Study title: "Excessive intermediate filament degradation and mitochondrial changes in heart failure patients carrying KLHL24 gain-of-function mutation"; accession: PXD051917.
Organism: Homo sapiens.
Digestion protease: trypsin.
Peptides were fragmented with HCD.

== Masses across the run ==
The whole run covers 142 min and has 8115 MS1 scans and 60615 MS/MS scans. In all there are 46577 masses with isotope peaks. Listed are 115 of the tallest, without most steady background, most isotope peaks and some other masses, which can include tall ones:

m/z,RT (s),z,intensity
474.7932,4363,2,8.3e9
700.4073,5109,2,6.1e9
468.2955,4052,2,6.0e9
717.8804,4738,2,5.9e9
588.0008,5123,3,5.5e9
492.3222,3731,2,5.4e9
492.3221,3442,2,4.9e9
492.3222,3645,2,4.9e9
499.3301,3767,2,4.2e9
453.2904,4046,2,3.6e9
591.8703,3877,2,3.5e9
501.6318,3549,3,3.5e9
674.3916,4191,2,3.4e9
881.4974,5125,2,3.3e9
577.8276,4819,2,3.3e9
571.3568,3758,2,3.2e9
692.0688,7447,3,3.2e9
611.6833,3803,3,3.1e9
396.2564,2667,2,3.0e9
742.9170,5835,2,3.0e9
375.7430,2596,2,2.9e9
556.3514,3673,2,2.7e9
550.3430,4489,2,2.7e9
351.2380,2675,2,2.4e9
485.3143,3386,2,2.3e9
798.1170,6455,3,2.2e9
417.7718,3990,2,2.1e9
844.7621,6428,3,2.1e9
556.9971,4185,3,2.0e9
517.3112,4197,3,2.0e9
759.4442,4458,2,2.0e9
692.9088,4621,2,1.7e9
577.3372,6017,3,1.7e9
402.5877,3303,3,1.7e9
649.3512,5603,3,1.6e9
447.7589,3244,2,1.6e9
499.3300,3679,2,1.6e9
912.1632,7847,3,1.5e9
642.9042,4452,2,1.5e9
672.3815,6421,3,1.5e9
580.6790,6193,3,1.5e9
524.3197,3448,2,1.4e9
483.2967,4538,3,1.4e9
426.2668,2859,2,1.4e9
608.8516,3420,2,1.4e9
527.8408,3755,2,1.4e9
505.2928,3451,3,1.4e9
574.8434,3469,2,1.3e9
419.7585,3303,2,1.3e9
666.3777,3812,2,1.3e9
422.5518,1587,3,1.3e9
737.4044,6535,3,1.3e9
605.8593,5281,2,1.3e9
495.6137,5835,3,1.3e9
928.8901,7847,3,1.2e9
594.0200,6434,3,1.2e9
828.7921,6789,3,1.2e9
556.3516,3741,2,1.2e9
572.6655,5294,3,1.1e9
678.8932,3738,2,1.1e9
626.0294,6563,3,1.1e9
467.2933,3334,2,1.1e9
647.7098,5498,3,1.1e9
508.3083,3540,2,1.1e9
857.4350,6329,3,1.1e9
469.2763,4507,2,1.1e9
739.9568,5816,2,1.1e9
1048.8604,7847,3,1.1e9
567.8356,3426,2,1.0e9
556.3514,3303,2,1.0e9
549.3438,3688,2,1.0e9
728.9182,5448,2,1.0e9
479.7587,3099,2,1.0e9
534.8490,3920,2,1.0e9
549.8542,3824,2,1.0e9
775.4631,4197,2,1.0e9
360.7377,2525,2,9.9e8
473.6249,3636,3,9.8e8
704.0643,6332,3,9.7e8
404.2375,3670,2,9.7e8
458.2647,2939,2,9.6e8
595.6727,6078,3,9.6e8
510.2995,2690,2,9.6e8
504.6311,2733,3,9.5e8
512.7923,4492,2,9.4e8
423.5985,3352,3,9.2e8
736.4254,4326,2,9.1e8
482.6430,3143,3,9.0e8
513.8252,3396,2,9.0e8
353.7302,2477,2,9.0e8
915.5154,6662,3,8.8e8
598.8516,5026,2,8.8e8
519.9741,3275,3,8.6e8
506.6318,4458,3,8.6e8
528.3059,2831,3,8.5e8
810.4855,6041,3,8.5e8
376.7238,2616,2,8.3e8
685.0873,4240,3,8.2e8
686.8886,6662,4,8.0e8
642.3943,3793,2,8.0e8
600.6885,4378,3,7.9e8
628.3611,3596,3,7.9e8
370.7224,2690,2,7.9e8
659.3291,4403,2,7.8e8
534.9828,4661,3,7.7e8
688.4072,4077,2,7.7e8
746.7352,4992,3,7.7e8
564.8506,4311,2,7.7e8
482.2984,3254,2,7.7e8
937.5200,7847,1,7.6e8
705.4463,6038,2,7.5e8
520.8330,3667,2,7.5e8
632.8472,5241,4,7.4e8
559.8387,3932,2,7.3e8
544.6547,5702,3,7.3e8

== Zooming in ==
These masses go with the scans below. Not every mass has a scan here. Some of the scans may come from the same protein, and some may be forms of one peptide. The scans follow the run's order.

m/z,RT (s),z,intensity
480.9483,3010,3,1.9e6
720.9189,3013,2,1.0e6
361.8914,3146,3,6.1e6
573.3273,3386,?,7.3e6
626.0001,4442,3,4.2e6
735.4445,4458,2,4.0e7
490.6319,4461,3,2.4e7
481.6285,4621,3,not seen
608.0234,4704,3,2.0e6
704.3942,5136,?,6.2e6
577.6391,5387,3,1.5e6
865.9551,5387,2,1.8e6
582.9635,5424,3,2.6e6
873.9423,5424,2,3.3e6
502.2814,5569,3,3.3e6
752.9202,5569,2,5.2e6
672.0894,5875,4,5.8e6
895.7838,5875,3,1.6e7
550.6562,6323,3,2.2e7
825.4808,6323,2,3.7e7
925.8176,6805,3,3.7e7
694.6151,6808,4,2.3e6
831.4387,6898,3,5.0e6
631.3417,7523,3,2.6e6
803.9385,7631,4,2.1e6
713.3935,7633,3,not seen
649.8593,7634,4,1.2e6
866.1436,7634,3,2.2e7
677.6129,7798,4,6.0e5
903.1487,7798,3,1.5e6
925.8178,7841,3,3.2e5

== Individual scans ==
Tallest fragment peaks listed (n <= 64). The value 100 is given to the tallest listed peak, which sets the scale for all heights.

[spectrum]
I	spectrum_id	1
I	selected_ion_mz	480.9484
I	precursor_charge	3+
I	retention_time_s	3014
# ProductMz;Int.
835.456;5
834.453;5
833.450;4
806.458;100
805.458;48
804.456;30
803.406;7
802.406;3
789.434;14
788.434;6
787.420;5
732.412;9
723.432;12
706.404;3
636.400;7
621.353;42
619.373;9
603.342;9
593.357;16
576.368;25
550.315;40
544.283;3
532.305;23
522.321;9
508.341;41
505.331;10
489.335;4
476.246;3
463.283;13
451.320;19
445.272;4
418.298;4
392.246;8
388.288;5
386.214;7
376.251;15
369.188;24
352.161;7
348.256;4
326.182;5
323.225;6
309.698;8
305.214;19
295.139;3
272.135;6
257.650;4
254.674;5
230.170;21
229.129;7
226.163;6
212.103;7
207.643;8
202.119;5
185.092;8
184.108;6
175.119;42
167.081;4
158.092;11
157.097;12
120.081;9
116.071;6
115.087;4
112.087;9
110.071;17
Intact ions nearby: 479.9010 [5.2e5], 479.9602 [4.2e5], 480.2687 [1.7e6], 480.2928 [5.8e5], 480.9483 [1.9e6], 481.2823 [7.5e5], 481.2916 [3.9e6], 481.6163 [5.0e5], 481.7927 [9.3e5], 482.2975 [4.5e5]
Assignment: (tmtpro)-ASSAPSQGK(tmtpro) (99%)
Source protein: [F-actin]-monooxygenase MICAL3 (MICAL3, Q7RTP6)
Identified fragments: y1 451.32; y1++ 226.16; y2 508.34; y2++ 254.67; y3 636.40; y4 723.43; b1 376.25; b2 463.28; b3 550.32; b4 621.35; y3-NH3 619.37; y4-NH3 706.40; b2-H2O 445.27; b3-H2O 532.31; b4-H2O 603.34; b6-H2O 787.42; a1 348.26; a3 522.32; a4 593.36; whole tag 305.21

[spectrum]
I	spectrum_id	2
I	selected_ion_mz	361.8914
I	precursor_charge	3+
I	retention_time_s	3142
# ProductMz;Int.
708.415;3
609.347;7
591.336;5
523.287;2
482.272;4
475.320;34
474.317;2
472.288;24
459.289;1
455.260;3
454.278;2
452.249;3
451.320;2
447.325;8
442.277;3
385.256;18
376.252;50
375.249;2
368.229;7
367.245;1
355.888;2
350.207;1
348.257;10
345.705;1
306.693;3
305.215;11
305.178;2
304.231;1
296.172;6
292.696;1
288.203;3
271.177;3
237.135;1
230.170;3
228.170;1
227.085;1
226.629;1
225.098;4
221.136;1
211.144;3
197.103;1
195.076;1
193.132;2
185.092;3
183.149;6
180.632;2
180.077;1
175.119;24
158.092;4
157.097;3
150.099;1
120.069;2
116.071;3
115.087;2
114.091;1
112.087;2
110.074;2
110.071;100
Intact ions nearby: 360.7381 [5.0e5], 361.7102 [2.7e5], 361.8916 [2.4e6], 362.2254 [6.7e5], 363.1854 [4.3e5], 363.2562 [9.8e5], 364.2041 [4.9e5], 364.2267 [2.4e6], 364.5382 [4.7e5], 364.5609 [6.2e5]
Assignment: (tmtpro)-AVHSPIR (99%)
Source protein: [F-actin]-monooxygenase MICAL3 (MICAL3, Q7RTP6)
Identified fragments: y1 175.12; y2 288.20; y3 385.26; y3++ 193.13; y4 472.29; y5 609.35; y5++ 305.18; y6 708.42; b1 376.25; b2 475.32; b3++ 306.69; b4++ 350.21; y1-NH3 158.09; y2-NH3 271.18; y3-H2O 367.25; y3-NH3 368.23; y4-H2O 454.28; y4-NH3 455.26; y5-H2O 591.34; y5-H2O++ 296.17; y6-H2O++ 345.71; a1 348.26; a2 447.33; precursor-H2O+++ 355.89; internal SP-CO 157.10; internal PI-CO 183.15; internal SP 185.09; internal HS-CO 197.10; internal PI 211.14; internal HS 225.10; internal VH 237.14; imm(H) 110.07; imm(R-NH3) 112.09; whole tag 305.22

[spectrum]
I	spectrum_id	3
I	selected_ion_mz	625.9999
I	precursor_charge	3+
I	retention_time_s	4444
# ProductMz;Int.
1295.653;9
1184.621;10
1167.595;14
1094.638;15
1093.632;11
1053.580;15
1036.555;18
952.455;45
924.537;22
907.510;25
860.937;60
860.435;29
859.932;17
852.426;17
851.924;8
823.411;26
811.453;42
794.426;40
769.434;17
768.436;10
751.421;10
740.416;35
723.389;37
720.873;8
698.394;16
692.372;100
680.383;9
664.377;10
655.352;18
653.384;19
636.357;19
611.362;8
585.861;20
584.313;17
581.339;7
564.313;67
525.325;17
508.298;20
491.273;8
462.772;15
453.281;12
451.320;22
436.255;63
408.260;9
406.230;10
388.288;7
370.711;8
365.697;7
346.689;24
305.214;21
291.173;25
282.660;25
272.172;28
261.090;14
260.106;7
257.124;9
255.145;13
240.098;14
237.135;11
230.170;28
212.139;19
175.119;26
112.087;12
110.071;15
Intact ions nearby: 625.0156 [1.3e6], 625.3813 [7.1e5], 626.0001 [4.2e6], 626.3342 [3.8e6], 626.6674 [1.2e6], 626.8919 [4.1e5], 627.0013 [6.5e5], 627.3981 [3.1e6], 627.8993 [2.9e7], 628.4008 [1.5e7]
Assignment: (tmtpro)-MQQMELASGAPRPR (99%)
Source protein: [F-actin]-monooxygenase MICAL3 (MICAL3, Q7RTP6)
Identified fragments: y1 175.12; y2 272.17; y4 525.33; y6 653.38; y7 740.42; y7++ 370.71; y8 811.45; y8++ 406.23; y9 924.54; y9++ 462.77; y10 1053.58; y11 1184.62; y13++ 720.87; b1 436.26; b2 564.31; b3 692.37; b4 823.41; b5 952.46; y2-NH3 255.15; y4-NH3 508.30; y6-NH3 636.36; y7-NH3 723.39; y8-NH3 794.43; y9-NH3 907.51; y10-NH3 1036.56; y11-NH3 1167.60; y12-NH3 1295.65; a1 408.26; a3 664.38; internal QQ 257.12; internal QM 260.11; internal ME 261.09; imm(R-NH3) 112.09; whole tag 305.21

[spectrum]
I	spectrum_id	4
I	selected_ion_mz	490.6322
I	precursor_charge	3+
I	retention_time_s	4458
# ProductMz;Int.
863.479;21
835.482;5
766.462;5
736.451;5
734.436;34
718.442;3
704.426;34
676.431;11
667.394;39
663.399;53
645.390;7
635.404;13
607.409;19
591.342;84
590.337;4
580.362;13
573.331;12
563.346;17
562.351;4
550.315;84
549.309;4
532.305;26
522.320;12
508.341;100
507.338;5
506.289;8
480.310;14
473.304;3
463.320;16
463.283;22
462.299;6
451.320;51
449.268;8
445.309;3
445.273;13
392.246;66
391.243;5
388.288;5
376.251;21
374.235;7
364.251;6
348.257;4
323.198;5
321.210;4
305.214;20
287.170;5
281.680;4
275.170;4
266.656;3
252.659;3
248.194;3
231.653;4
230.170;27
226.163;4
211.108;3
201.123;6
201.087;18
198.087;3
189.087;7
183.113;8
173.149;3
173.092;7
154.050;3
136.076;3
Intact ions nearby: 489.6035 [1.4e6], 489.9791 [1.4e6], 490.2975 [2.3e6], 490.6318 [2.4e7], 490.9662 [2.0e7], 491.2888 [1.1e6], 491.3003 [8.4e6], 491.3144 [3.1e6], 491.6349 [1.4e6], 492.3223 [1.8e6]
Assignment: (tmtpro)-SGTIAEVGK(tmtpro) (99%)
Source protein: Glycogen debranching enzyme (AGL, P35573)
Identified fragments: y1 451.32; y1++ 226.16; y2 508.34; y3 607.41; y4 736.45; b1 392.25; b2 449.27; b3 550.32; b4 663.40; b5 734.44; b6 863.48; y4-H2O 718.44; b3-H2O 532.31; b4-H2O 645.39; a1 364.25; a3 522.32; a4 635.40; a6 835.48; internal AE-CO 173.09; internal AE 201.09; whole tag 305.21

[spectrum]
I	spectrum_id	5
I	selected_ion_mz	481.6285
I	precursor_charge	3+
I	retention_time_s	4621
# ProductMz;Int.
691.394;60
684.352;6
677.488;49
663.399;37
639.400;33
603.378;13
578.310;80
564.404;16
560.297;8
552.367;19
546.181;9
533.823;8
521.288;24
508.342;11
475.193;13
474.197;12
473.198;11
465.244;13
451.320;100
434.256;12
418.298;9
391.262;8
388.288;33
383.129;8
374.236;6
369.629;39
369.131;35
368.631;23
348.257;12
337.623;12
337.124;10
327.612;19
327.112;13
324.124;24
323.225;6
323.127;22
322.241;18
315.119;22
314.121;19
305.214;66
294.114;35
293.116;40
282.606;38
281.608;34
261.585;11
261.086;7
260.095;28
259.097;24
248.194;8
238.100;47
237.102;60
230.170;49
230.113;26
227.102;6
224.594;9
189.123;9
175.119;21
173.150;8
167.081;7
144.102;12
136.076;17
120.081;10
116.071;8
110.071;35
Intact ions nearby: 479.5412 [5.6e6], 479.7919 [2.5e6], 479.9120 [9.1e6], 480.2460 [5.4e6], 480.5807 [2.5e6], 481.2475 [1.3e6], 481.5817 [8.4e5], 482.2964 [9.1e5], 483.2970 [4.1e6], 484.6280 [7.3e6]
Assignment: (tmtpro)-ESGLISTK(tmtpro) (99%)
Source protein: p21-activated protein kinase-interacting protein 1 (PAK1IP1, Q9NWT1)
Identified fragments: y1 451.32; y2 552.37; y3 639.40; b1 434.26; b2 521.29; b3 578.31; b4 691.39; b3-H2O 560.30; a4 663.40; whole tag 305.21

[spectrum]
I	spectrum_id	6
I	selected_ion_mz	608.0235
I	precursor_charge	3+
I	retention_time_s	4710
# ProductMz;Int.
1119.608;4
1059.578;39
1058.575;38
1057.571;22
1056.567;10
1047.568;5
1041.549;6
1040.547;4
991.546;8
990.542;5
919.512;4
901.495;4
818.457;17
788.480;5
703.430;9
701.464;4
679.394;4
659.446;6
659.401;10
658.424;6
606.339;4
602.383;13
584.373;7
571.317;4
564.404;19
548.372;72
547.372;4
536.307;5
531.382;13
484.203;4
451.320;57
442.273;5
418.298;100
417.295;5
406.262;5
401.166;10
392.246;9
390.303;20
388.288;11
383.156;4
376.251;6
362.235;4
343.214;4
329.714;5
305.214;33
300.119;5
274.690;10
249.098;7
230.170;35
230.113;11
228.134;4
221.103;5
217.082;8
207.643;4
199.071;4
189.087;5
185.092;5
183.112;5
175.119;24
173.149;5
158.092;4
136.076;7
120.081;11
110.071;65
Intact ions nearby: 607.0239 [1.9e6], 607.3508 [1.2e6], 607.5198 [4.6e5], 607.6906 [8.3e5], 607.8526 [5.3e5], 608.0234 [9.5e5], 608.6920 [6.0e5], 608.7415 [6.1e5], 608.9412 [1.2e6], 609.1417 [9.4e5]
Assignment: (tmtpro)-IPSTDTQVQPK(tmtpro) (99%)
Source protein: Cip1-interacting zinc finger protein (CIZ1, Q9ULV3)
Identified fragments: y1 451.32; y2 548.37; y2++ 274.69; b1 418.30; b3 602.38; b4 703.43; b5 818.46; b6 919.51; b7 1047.57; y3-H2O 658.42; y3-NH3 659.40; b3-H2O 584.37; b6-H2O 901.50; a1 390.30; internal PSTD 401.17; whole tag 305.21

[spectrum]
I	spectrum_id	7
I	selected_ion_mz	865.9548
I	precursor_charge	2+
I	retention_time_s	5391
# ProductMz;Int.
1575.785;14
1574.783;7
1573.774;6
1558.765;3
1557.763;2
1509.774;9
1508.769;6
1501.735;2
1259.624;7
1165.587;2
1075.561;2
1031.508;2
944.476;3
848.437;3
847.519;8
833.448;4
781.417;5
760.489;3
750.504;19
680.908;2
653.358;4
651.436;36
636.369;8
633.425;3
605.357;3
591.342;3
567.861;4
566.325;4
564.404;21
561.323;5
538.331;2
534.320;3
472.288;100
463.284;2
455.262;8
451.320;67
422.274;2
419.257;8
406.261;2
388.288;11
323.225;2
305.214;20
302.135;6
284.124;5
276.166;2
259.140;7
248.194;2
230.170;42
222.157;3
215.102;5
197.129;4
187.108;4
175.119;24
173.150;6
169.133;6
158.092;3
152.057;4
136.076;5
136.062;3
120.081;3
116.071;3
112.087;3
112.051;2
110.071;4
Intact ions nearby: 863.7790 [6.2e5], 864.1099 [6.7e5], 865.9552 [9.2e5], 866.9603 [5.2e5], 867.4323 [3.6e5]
Assignment: (tmtpro)-NFSQYSIDPVTR (99%)
Source protein: [F-actin]-monooxygenase MICAL3 (MICAL3, Q7RTP6)
Identified fragments: y1 175.12; y2 276.17; y4 472.29; y10 1165.59; b1 419.26; b2 566.33; b3 653.36; b4 781.42; b5 944.48; b6 1031.51; b8 1259.62; y1-NH3 158.09; y2-NH3 259.14; y4-NH3 455.26; a2 538.33; imm(R-NH3) 112.09; imm(F) 120.08; imm(Y) 136.08; whole tag 305.21

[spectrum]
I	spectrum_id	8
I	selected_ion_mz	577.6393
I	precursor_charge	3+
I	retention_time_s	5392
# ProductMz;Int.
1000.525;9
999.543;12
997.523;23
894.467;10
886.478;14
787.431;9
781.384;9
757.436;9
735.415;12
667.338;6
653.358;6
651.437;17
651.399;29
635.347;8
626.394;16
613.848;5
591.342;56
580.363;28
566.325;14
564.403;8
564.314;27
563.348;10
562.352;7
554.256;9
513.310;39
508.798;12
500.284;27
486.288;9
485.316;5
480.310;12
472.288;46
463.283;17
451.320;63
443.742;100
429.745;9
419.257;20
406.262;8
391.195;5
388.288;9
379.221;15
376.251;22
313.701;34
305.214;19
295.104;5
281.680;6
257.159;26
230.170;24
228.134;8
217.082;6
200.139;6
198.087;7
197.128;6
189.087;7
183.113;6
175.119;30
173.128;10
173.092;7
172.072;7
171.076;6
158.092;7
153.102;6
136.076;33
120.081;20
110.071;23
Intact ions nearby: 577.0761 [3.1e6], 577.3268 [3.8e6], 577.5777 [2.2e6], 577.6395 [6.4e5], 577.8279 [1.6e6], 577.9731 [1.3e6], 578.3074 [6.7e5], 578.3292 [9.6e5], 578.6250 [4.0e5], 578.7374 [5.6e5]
The same neutral mass as scan 7, at another charge and at about the same time. The peaks in common include scan 7's b1, b2, b3, y1 and y4.
Assignment: (tmtpro)-NFSQYSIDPVTR (99%)
Source protein: [F-actin]-monooxygenase MICAL3 (MICAL3, Q7RTP6)
Identified fragments: y1 175.12; y4 472.29; y7 787.43; b1 419.26; b2 566.33; b3 653.36; y1-NH3 158.09; y4-NH3++ 228.13; b3-H2O 635.35; imm(F) 120.08; imm(Y) 136.08; whole tag 305.21
Probable second peptide in the scan: (tmtpro)-AHLMEIQVNGGTVAEK(tmtpro) (4+, m/z 577.08): y1 451.32; b2 513.31; y2 580.36; b3 626.39; y3 651.40; b4 757.44; b5 886.48

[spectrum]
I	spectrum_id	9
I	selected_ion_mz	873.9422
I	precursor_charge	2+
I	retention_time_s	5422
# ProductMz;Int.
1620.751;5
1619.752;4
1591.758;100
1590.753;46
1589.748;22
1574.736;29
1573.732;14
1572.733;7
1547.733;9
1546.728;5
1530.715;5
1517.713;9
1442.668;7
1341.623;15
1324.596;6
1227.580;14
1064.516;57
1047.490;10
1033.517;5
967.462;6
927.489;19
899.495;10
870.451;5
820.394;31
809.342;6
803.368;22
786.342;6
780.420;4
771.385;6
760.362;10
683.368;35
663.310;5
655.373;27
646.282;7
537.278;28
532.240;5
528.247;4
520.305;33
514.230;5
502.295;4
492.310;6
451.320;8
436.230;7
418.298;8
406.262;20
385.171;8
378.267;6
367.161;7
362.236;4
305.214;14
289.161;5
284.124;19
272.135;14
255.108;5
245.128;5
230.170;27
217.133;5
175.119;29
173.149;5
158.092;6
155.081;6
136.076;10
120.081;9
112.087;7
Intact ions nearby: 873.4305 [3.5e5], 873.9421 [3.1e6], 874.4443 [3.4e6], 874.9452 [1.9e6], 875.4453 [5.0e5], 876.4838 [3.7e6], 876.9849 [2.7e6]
Assignment: (tmtpro)-TNYPFPGETFNR (99%)
Source protein: Glycogen debranching enzyme (AGL, P35573)
Identified fragments: y1 175.12; y2 289.16; y3 436.23; y4 537.28; y7 820.39; y8 967.46; y9 1064.52; y10 1227.58; y11 1341.62; b1 406.26; b2 520.31; b3 683.37; b4 780.42; b5 927.49; y1-NH3 158.09; y2-NH3 272.14; y7-NH3 803.37; y9-NH3 1047.49; y11-NH3 1324.60; b2-H2O 502.30; a1 378.27; a2 492.31; a3 655.37; a5 899.50; internal PG 155.08; internal PF-CO 217.13; internal PF 245.13; internal PGE 284.12; internal PGET 385.17; internal PFPGE 528.25; internal PGETF 532.24; internal PGETFN 646.28; imm(R-NH3) 112.09; imm(F) 120.08; imm(Y) 136.08; whole tag 305.21

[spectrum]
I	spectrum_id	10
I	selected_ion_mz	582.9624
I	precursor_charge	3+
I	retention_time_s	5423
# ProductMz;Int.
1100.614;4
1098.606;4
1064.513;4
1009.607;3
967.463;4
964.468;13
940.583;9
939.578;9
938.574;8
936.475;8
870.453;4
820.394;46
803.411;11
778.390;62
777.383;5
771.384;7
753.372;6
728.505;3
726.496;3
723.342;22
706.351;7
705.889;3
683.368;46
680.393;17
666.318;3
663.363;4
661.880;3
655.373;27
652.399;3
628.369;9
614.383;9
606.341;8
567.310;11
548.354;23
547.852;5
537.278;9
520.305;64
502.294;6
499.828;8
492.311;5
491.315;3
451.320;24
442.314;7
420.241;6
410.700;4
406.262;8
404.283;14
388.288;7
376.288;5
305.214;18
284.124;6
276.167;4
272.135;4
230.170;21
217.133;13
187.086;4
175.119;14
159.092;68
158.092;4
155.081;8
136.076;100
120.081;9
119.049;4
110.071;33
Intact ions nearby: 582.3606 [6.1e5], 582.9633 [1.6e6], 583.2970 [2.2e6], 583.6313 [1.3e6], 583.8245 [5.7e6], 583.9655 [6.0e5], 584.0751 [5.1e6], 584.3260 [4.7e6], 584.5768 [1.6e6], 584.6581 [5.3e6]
The same neutral mass as scan 9, at another charge and at about the same time. Recurring here: that scan's b1, b2, b3, y1, y4, y7, y8 and y9.
Assignment: (tmtpro)-TNYPFPGETFNR (99%)
Source protein: Glycogen debranching enzyme (AGL, P35573)
Identified fragments: y1 175.12; y4 537.28; y5 666.32; y6 723.34; y7 820.39; y7++ 410.70; y8 967.46; y9 1064.51; b1 406.26; b2 520.31; b3 683.37; y1-NH3 158.09; y2-NH3 272.14; b2-H2O 502.29; a2 492.31; a3 655.37; internal PG 155.08; internal PGE 284.12; imm(F) 120.08; imm(Y) 136.08; whole tag 305.21

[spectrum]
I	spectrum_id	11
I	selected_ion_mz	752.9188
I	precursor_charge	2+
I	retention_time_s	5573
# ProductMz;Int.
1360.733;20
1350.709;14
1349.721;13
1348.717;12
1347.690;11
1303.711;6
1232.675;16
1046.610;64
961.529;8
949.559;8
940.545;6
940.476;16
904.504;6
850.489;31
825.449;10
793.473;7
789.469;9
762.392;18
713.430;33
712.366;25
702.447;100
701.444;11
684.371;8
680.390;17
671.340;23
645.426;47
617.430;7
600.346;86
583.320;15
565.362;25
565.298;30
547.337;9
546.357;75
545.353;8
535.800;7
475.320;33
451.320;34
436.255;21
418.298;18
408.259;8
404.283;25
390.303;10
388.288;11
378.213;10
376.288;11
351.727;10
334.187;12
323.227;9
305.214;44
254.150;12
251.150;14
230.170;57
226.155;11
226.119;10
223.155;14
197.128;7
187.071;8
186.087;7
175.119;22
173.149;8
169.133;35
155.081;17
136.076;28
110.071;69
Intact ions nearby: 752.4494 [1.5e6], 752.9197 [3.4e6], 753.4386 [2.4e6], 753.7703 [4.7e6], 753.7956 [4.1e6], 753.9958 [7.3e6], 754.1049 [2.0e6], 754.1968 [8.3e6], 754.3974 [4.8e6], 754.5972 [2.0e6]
Assignment: (tmtpro)-MEFIDNK(tmtpro) (90%)
Source protein: Serum response factor (SRF, P11831)
Identified fragments: y1 451.32; y2 565.36; y3 680.39; y4 793.47; y5 940.55; b1 436.26; b2 565.30; b3 712.37; b4 825.45; b5 940.48; a1 408.26; a3 684.37; whole tag 305.21
Probable second peptide in the scan: (tmtpro)-VAAVGPVGAGEPVHLPQTVR (3+, m/z 753.44): y1 175.12; b2 475.32; b3 546.36; y5 600.35; b4 645.43; b5 702.45; y6 713.43; y7 850.49; y8 949.56; y9 1046.61; y11 1232.68; y12 1303.71; y13 1360.73

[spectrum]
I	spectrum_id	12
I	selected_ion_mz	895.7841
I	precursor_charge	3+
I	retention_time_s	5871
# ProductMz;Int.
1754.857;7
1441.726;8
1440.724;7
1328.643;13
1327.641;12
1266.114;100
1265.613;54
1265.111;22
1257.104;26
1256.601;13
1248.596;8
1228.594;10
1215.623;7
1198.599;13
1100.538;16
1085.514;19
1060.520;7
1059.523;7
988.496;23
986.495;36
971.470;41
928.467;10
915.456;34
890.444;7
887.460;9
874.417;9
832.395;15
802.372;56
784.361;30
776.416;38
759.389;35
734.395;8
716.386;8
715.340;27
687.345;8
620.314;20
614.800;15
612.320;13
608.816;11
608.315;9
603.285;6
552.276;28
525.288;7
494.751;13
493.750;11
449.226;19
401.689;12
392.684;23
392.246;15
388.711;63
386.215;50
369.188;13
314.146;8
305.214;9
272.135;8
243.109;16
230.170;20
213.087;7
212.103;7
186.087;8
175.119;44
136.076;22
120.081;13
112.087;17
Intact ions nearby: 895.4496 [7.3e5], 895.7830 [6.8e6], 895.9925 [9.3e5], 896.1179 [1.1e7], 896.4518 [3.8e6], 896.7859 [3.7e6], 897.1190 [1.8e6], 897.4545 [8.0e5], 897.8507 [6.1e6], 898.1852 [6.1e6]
Assignment: (tmtpro)-SC(cam)YSLANQLELNPDFSRPNR (99%)
Source protein: Glycogen debranching enzyme (AGL, P35573)
Identified fragments: y1 175.12; y3 386.22; y6 776.42; y6++ 388.71; y8 988.50; y8++ 494.75; y10 1215.62; y10++ 608.32; b1 392.25; b2 552.28; b3 715.34; b4 802.37; b5 915.46; b6 986.50; b7 1100.54; b8 1228.59; y2-NH3 272.14; y3-NH3 369.19; y4-NH3 525.29; y5-NH3 612.32; y6-NH3 759.39; y7-NH3 874.42; y8-NH3 971.47; y9-NH3 1085.51; y10-NH3 1198.60; y11-NH3 1327.64; y12-NH3 1440.72; b4-H2O 784.36; a3 687.35; a5 887.46; internal AN 186.09; internal NP 212.10; internal PD 213.09; internal NQ 243.11; internal ANQ 314.15; internal PDFSR 603.29; imm(R-NH3) 112.09; imm(F) 120.08; imm(Y) 136.08; whole tag 305.21; y10++ 13C 608.82; y11-NH3 13C 1328.64; y12-NH3 13C 1441.73

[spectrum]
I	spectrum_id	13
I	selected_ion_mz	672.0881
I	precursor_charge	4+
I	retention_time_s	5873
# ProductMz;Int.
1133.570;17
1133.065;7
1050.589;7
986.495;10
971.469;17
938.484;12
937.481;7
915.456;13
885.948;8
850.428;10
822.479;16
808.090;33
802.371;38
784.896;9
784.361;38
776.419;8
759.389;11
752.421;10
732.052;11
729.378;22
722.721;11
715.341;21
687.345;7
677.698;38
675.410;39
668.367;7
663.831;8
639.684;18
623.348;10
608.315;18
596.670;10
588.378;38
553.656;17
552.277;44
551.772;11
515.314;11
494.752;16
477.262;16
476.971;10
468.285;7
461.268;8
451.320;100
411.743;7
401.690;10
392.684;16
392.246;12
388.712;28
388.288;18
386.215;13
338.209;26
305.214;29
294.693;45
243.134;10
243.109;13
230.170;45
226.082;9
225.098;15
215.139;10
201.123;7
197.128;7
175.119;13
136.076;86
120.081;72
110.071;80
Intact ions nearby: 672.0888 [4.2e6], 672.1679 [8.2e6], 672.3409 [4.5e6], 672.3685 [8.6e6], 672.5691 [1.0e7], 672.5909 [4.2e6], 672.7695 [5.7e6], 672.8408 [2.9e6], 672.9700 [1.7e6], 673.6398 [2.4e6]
The same neutral mass as scan 12, at another charge and at about the same time. The peaks in common include that scan's b5, b6, y1, y3, y6, y6++, y8++ and y10++.
Assignment: (tmtpro)-SC(cam)YSLANQLELNPDFSRPNR (99%)
Source protein: Glycogen debranching enzyme (AGL, P35573)
Identified fragments: y1 175.12; y3 386.22; y6 776.42; y6++ 388.71; y8++ 494.75; y9++ 551.77; y10++ 608.32; y12++ 729.38; y14++ 850.43; y15++ 885.95; b1 392.25; b2 552.28; b3 715.34; b4 802.37; b5 915.46; b6 986.50; y6-NH3 759.39; y8-NH3 971.47; y11-H2O++ 663.83; y13-NH3++ 784.90; b4-H2O 784.36; a3 687.35; imm(F) 120.08; imm(Y) 136.08; whole tag 305.21

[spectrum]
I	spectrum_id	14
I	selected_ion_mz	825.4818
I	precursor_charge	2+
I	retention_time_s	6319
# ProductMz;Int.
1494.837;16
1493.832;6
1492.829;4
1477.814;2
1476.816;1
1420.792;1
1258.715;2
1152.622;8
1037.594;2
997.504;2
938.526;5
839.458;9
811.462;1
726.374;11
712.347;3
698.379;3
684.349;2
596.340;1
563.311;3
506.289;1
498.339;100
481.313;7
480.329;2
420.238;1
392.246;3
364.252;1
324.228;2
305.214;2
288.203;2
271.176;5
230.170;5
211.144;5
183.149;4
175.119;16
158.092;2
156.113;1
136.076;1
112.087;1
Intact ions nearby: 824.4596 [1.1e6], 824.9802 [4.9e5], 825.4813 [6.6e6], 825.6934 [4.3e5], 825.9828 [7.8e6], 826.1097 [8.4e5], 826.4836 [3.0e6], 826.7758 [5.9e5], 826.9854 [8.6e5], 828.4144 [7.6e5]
Assignment: (tmtpro)-SGGGYIVVDPILR (99%)
Source protein: Glycogen debranching enzyme (AGL, P35573)
Identified fragments: y1 175.12; y2 288.20; y4 498.34; y12 1258.72; b1 392.25; b3 506.29; b4 563.31; b5 726.37; b6 839.46; b7 938.53; b8 1037.59; b9 1152.62; y1-NH3 158.09; y2-NH3 271.18; y4-H2O 480.33; y4-NH3 481.31; y5-NH3 596.34; a1 364.25; a5 698.38; a6 811.46; internal PI-CO 183.15; internal PI 211.14; internal PIL 324.23; imm(R-NH3) 112.09; imm(Y) 136.08; whole tag 305.21

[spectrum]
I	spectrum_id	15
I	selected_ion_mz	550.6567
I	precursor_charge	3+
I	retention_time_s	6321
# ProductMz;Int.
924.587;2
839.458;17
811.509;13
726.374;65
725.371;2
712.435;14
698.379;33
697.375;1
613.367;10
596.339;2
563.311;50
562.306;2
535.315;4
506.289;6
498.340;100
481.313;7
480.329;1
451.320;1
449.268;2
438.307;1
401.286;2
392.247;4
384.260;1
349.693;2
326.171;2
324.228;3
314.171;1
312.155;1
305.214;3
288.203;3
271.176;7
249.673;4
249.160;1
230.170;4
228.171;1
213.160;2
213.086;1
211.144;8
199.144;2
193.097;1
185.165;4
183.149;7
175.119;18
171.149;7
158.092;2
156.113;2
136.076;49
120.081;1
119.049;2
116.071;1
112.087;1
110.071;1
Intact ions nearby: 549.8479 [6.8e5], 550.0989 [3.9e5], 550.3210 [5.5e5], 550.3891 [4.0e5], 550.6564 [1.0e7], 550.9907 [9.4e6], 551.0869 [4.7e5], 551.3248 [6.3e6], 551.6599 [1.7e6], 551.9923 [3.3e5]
The same neutral mass as scan 14, at another charge and at about the same time. Shared peaks include that scan's b1, b3, b4, b5, b6, y1, y2 and y4.
Assignment: (tmtpro)-SGGGYIVVDPILR (99%)
Source protein: Glycogen debranching enzyme (AGL, P35573)
Identified fragments: y1 175.12; y2 288.20; y3 401.29; y4 498.34; y4++ 249.67; y5 613.37; y6 712.44; y7 811.51; y8 924.59; b1 392.25; b2 449.27; b3 506.29; b4 563.31; b5 726.37; b6 839.46; y1-NH3 158.09; y2-NH3 271.18; y3-NH3 384.26; y4-H2O 480.33; y4-NH3 481.31; y5-NH3 596.34; a4 535.32; a5 698.38; internal VV-CO 171.15; internal PI-CO 183.15; internal IV-CO 185.17; internal VV 199.14; internal PI 211.14; internal DP 213.09; internal IV 213.16; internal VDP 312.16; internal VVD 314.17; internal PIL 324.23; internal DPI 326.17; imm(R-NH3) 112.09; imm(Y) 136.08; whole tag 305.21

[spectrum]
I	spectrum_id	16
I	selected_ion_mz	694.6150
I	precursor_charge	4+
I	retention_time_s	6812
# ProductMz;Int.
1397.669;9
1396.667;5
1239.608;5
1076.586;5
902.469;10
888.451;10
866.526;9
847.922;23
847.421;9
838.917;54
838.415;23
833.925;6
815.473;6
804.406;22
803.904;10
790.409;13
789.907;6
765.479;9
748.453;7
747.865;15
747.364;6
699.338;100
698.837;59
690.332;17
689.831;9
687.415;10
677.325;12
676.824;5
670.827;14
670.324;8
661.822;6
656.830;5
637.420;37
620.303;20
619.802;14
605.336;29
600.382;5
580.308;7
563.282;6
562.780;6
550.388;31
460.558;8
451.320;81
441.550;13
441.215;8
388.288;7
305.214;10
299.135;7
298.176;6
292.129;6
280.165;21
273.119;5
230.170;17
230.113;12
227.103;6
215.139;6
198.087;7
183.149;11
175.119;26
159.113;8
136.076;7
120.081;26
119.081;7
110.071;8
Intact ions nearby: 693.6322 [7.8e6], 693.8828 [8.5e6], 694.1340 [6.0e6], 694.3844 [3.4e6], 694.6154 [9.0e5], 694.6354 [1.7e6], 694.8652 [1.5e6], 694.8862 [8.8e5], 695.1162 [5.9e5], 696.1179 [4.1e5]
Assignment: (tmtpro)-WNPEALPSNTGEVNFQSGIIAAR (90%)
Source protein: Glycogen debranching enzyme (AGL, P35573)
Identified fragments: y1 175.12; y6 600.38; y7 687.42; y8 815.47; y10 1076.59; b2 605.34; b5 902.47; imm(F) 120.08; whole tag 305.21
Probable second peptide in the scan: (tmtpro)-REEEEFNTGPLSVLTQSVK(tmtpro) (4+, m/z 693.63): y1 451.32; y2 550.39; y3 637.42; y4 765.48; y5 866.53; b9 1396.67

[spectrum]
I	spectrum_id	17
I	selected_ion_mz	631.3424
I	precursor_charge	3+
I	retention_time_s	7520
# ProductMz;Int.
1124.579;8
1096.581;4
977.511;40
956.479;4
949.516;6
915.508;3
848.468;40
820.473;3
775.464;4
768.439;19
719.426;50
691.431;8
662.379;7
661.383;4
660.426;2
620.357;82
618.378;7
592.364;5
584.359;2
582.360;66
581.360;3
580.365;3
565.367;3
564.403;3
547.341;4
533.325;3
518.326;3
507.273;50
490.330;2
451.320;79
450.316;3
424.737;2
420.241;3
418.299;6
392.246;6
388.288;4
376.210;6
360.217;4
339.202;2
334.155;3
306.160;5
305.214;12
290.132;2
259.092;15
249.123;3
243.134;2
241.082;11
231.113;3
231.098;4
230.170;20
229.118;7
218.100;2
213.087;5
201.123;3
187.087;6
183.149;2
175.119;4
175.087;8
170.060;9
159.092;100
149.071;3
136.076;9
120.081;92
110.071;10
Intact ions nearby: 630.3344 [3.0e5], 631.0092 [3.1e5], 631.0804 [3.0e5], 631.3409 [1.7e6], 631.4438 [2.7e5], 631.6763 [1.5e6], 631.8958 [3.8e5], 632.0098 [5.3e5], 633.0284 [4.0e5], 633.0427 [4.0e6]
Assignment: (tmtpro)-SDLVEEFWMK(tmtpro) (99%)
Source protein: [F-actin]-monooxygenase MICAL3 (MICAL3, Q7RTP6)
Identified fragments: y1 451.32; y2 582.36; y3 768.44; y4 915.51; b1 392.25; b2 507.27; b3 620.36; b4 719.43; b5 848.47; b6 977.51; b7 1124.58; y3-NH3++ 376.21; a3 592.36; a4 691.43; a5 820.47; a6 949.52; a7 1096.58; internal DL-CO 201.12; internal DL 229.12; internal EE-CO 231.10; internal EE-H2O 241.08; internal EE 259.09; internal FW-CO 306.16; internal FW 334.16; imm(F) 120.08; imm(W) 159.09; whole tag 305.21

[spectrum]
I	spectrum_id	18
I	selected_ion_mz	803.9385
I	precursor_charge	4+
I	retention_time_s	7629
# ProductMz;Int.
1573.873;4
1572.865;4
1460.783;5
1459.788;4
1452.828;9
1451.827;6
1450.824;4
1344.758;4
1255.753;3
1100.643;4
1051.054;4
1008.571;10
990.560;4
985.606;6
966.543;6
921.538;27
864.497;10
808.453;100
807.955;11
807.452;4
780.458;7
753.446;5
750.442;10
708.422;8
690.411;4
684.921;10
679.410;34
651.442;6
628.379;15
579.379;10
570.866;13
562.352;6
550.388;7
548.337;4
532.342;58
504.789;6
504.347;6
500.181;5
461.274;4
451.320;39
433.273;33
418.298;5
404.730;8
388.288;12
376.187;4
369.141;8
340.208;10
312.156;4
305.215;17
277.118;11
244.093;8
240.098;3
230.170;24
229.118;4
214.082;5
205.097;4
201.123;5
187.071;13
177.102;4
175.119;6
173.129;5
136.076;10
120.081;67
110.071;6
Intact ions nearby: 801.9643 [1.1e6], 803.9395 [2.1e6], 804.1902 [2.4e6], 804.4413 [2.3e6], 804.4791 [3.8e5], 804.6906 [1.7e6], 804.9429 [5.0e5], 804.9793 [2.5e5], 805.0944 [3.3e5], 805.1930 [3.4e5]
Assignment: (tmtpro)-QVFEISSGEGFLDMIDK(tmtpro)EQK(tmtpro) (99%)
Source protein: Phosducin-like protein (PDCL, Q13371)
Identified fragments: y1 451.32; y2 579.38; y3 708.42; y4++ 570.87; y5 1255.75; y5++ 628.38; y6++ 684.92; y7++ 750.44; y8++ 807.96; y9++ 864.50; y11++ 966.54; b1 433.27; b2 532.34; b3 679.41; b4 808.45; b5 921.54; b6 1008.57; y2-NH3 562.35; y3-H2O 690.41; y13-NH3++ 1051.05; b6-H2O 990.56; a2 504.35; a4 780.46; internal IS-CO 173.13; internal GF-CO 177.10; internal GE 187.07; internal IS 201.12; internal GF 205.10; internal LD 229.12; internal GEG 244.09; internal FE 277.12; internal VFE 376.19; internal DK(tmtpro) 548.34; imm(F) 120.08; whole tag 305.22

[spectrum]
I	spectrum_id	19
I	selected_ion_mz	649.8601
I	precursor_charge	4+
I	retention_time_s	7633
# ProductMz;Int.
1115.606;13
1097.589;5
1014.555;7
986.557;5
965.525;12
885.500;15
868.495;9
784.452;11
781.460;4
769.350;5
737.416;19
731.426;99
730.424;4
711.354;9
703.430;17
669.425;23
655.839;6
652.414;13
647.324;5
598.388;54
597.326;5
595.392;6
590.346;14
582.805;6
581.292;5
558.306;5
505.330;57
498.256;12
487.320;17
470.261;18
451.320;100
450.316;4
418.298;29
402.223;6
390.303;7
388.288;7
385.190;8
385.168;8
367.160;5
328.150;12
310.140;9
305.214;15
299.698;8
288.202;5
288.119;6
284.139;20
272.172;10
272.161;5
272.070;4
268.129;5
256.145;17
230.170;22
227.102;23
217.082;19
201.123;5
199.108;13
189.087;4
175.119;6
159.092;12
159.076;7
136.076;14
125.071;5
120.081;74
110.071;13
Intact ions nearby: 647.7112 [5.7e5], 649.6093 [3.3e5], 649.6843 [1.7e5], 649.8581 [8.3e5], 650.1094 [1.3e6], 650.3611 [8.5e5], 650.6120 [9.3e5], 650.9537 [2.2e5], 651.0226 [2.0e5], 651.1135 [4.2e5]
Assignment: (tmtpro)-LSPEPWTPETGLVTDAFK(tmtpro) (99%)
Source protein: Fatty acid CoA ligase Acsl3 (ACSL3, O95573) (or a close relative)
Identified fragments: y1 451.32; y2 598.39; y2++ 299.70; y3 669.43; y4 784.45; y5 885.50; b1 418.30; b2 505.33; b4 731.43; b6 1014.56; b7 1115.61; b2-H2O 487.32; b7-H2O 1097.59; a1 390.30; a4 703.43; a6 986.56; internal TG 159.08; internal TD-CO 189.09; internal TP 199.11; internal VT 201.12; internal TD 217.08; internal PE 227.10; internal PW-CO 256.15; internal TGL 272.16; internal PW 284.14; internal ETG 288.12; internal TPE-H2O 310.14; internal TPE 328.15; internal PETG 385.17; internal PWT 385.19; internal PETGL 498.26; internal PETGLV 597.33; imm(F) 120.08; imm(W) 159.09; whole tag 305.21

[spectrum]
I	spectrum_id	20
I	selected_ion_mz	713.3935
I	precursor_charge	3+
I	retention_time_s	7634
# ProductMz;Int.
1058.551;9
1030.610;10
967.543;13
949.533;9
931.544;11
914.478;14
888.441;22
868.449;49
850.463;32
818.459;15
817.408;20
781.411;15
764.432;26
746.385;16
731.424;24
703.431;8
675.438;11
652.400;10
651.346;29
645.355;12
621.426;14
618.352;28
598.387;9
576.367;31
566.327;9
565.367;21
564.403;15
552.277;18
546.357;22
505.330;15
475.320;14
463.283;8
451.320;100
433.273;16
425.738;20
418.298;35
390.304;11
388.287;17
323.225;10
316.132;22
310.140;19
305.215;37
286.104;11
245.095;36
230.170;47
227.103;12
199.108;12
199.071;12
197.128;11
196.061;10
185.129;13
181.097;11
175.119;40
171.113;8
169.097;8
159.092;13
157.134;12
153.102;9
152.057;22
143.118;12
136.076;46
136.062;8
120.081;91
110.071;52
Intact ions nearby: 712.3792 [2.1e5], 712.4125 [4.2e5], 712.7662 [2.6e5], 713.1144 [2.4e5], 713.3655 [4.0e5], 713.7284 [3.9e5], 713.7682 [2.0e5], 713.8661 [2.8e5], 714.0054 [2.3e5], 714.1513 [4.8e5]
Assignment: (tmtpro)-FLSESVLAVAGDEEVIR (95%)
Source protein: p21-activated protein kinase-interacting protein 1 (PAK1IP1, Q9NWT1)
Identified fragments: y1 175.12; y5 645.36; y7 817.41; y8 888.44; y10 1058.55; b2 565.37; b3 652.40; b6 967.54; b5-H2O 850.46; b6-H2O 949.53; imm(F) 120.08; whole tag 305.22

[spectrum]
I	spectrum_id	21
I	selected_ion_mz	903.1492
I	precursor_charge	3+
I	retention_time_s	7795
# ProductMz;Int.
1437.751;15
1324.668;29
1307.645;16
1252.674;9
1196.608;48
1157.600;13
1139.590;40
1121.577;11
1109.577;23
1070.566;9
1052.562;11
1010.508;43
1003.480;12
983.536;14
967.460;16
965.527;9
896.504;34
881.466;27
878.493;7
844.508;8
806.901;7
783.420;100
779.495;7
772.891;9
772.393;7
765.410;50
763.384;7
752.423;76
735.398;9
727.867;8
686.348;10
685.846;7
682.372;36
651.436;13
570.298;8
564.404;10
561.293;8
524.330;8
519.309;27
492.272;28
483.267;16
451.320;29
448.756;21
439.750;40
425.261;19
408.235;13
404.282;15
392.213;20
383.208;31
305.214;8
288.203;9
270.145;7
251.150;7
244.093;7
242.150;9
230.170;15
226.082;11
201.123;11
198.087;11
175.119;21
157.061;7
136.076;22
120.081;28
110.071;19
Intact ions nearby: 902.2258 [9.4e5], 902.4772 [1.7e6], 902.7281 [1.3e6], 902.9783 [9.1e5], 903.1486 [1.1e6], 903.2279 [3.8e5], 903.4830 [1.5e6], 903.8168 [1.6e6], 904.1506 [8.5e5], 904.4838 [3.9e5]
Assignment: (tmtpro)-VDYTLSSSLLQSVEEPMVHLR (99%)
Source protein: COMM domain-containing protein 4 (COMMD4, Q9H0A8)
Identified fragments: y1 175.12; y2 288.20; y3 425.26; y4 524.33; y6 752.42; y7 881.47; y8 1010.51; y9 1109.58; y10 1196.61; y11 1324.67; y12 1437.75; b1 404.28; b2 519.31; b3 682.37; b4 783.42; b5 896.50; b6 983.54; b7 1070.57; b8 1157.60; y3-NH3 408.24; y6-NH3 735.40; y11-NH3 1307.65; b4-H2O 765.41; b5-H2O 878.49; b6-H2O 965.53; b7-H2O 1052.56; b8-H2O 1139.59; b9-H2O 1252.67; internal LS 201.12; internal LQ 242.15; internal HL 251.15; imm(H) 110.07; imm(Y) 136.08; whole tag 305.21

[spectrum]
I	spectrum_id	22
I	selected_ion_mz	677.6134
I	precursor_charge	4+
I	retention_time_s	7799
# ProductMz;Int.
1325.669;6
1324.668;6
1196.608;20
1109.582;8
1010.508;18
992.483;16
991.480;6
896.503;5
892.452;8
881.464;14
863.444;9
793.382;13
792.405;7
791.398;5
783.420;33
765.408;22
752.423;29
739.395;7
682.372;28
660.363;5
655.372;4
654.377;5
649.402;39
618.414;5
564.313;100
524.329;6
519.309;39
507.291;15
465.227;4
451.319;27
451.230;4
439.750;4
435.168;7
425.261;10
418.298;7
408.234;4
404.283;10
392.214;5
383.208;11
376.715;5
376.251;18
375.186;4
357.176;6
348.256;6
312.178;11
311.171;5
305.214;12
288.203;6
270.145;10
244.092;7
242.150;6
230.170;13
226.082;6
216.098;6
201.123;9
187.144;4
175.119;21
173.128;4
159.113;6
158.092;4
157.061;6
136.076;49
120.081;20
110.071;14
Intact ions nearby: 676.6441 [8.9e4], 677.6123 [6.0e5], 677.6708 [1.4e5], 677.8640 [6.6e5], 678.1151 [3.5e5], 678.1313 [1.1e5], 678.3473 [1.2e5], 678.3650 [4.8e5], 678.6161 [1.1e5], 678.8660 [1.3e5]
Same neutral mass as scan 21, at another charge and at about the same time. Shared peaks include scan 21's y3, y4, y6, y7, y8, y9, y10 and y11.
Assignment: (tmtpro)-VDYTLSSSLLQSVEEPMVHLR (99%)
Source protein: COMM domain-containing protein 4 (COMMD4, Q9H0A8)
Identified fragments: y1 175.12; y2 288.20; y3 425.26; y4 524.33; y5 655.37; y6 752.42; y6++ 376.72; y7 881.46; y8 1010.51; y9 1109.58; y10 1196.61; y11 1324.67; b1 404.28; b2 519.31; b3 682.37; b4 783.42; b5 896.50; y1-NH3 158.09; y3-NH3 408.23; b4-H2O 765.41; a3 654.38; internal LS-CO 173.13; internal LS 201.12; internal QS 216.10; internal LQ 242.15; internal LSSS 375.19; internal PMVH 465.23; imm(H) 110.07; imm(Y) 136.08; whole tag 305.21; y11 13C 1325.67

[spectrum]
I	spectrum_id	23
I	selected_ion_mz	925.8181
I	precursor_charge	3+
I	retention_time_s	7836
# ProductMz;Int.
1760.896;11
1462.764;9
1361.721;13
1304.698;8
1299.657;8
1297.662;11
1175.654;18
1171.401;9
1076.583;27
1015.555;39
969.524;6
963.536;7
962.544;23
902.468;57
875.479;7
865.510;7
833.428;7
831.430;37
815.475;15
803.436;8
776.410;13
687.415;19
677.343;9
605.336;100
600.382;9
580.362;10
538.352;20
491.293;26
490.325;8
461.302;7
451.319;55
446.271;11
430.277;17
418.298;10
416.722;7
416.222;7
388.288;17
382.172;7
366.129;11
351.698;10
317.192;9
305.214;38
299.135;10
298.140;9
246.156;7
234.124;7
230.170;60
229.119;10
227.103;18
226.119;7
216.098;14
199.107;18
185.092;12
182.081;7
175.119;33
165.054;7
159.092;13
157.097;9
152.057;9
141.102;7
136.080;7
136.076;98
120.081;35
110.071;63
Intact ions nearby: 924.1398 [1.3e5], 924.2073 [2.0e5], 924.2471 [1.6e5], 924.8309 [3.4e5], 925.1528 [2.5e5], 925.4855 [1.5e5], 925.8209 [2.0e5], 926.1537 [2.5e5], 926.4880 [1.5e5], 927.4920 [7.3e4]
The same neutral mass as scan 16, at another charge, but 17 min later. The peaks in common include that scan's b2, b5, y1, y6, y7, y8 and y10.
Assignment: (tmtpro)-WNPEALPSNTGEVNFQSGIIAAR (99%)
Source protein: Glycogen debranching enzyme (AGL, P35573)
Identified fragments: y1 175.12; y2 246.16; y3 317.19; y4 430.28; y6 600.38; y7 687.42; y8 815.48; y9 962.54; y10 1076.58; y11 1175.65; y12 1304.70; y13 1361.72; y14 1462.76; y17 1760.90; b1 491.29; b2 605.34; b4 831.43; b5 902.47; b6 1015.56; a4 803.44; internal PS-CO 157.10; internal PS 185.09; internal PE-CO 199.11; internal NT 216.10; internal PE 227.10; internal EV 229.12; internal PEA 298.14; internal PSN 299.14; imm(F) 120.08; imm(W) 159.09; whole tag 305.21

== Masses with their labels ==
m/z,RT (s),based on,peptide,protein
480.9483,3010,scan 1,(tmtpro)-ASSAPSQGK(tmtpro),MICAL3
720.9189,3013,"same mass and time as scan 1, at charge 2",(tmtpro)-ASSAPSQGK(tmtpro),MICAL3
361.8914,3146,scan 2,(tmtpro)-AVHSPIR,MICAL3
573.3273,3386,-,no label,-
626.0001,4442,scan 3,(tmtpro)-MQQMELASGAPRPR,MICAL3
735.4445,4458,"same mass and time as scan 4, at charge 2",(tmtpro)-SGTIAEVGK(tmtpro),AGL
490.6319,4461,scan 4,(tmtpro)-SGTIAEVGK(tmtpro),AGL
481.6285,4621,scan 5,(tmtpro)-ESGLISTK(tmtpro),PAK1IP1
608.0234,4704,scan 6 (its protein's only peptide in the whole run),(tmtpro)-IPSTDTQVQPK(tmtpro),CIZ1 (rests on one peptide)
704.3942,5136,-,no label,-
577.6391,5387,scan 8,(tmtpro)-NFSQYSIDPVTR,MICAL3
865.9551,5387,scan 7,(tmtpro)-NFSQYSIDPVTR,MICAL3
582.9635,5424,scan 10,(tmtpro)-TNYPFPGETFNR,AGL
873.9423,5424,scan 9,(tmtpro)-TNYPFPGETFNR,AGL
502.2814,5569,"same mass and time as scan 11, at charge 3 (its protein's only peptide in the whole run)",(tmtpro)-MEFIDNK(tmtpro),SRF (rests on one peptide)
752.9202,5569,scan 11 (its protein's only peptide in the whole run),(tmtpro)-MEFIDNK(tmtpro),SRF (rests on one peptide)
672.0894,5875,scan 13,(tmtpro)-SC(cam)YSLANQLELNPDFSRPNR,AGL
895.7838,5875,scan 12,(tmtpro)-SC(cam)YSLANQLELNPDFSRPNR,AGL
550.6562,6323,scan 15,(tmtpro)-SGGGYIVVDPILR,AGL
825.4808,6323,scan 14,(tmtpro)-SGGGYIVVDPILR,AGL
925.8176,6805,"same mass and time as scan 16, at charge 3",(tmtpro)-WNPEALPSNTGEVNFQSGIIAAR,AGL
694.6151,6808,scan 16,(tmtpro)-WNPEALPSNTGEVNFQSGIIAAR,AGL
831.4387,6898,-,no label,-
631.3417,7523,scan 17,(tmtpro)-SDLVEEFWMK(tmtpro),MICAL3
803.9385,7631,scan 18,(tmtpro)-QVFEISSGEGFLDMIDK(tmtpro)EQK(tmtpro),PDCL
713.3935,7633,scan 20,(tmtpro)-FLSESVLAVAGDEEVIR,PAK1IP1
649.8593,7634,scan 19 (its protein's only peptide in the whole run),(tmtpro)-LSPEPWTPETGLVTDAFK(tmtpro),ACSL3 (or a close relative) (rests on one peptide)
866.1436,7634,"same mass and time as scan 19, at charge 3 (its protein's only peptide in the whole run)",(tmtpro)-LSPEPWTPETGLVTDAFK(tmtpro),ACSL3 (or a close relative) (rests on one peptide)
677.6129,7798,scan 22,(tmtpro)-VDYTLSSSLLQSVEEPMVHLR,COMMD4
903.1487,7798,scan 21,(tmtpro)-VDYTLSSSLLQSVEEPMVHLR,COMMD4
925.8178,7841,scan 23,(tmtpro)-WNPEALPSNTGEVNFQSGIIAAR,AGL

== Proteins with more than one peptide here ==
- Scans 1, 2, 3, 7, 8 and 17: 5 peptides of [F-actin]-monooxygenase MICAL3 (MICAL3, Q7RTP6). These scans cover residues 459-470, 1218-1224, 1321-1330, 1620-1633 and 1635-1643 of its 2002 residues.
- Scans 4, 9, 10, 12, 13, 14, 15, 16 and 23: 5 peptides of Glycogen debranching enzyme (AGL, P35573). These scans cover residues 48-59, 102-114, 171-190, 680-702 and 978-986 of its 1532 residues.
- Scans 5 and 20: 2 peptides of p21-activated protein kinase-interacting protein 1 (PAK1IP1, Q9NWT1). These scans cover residues 212-228 and 364-371 of its 392 residues.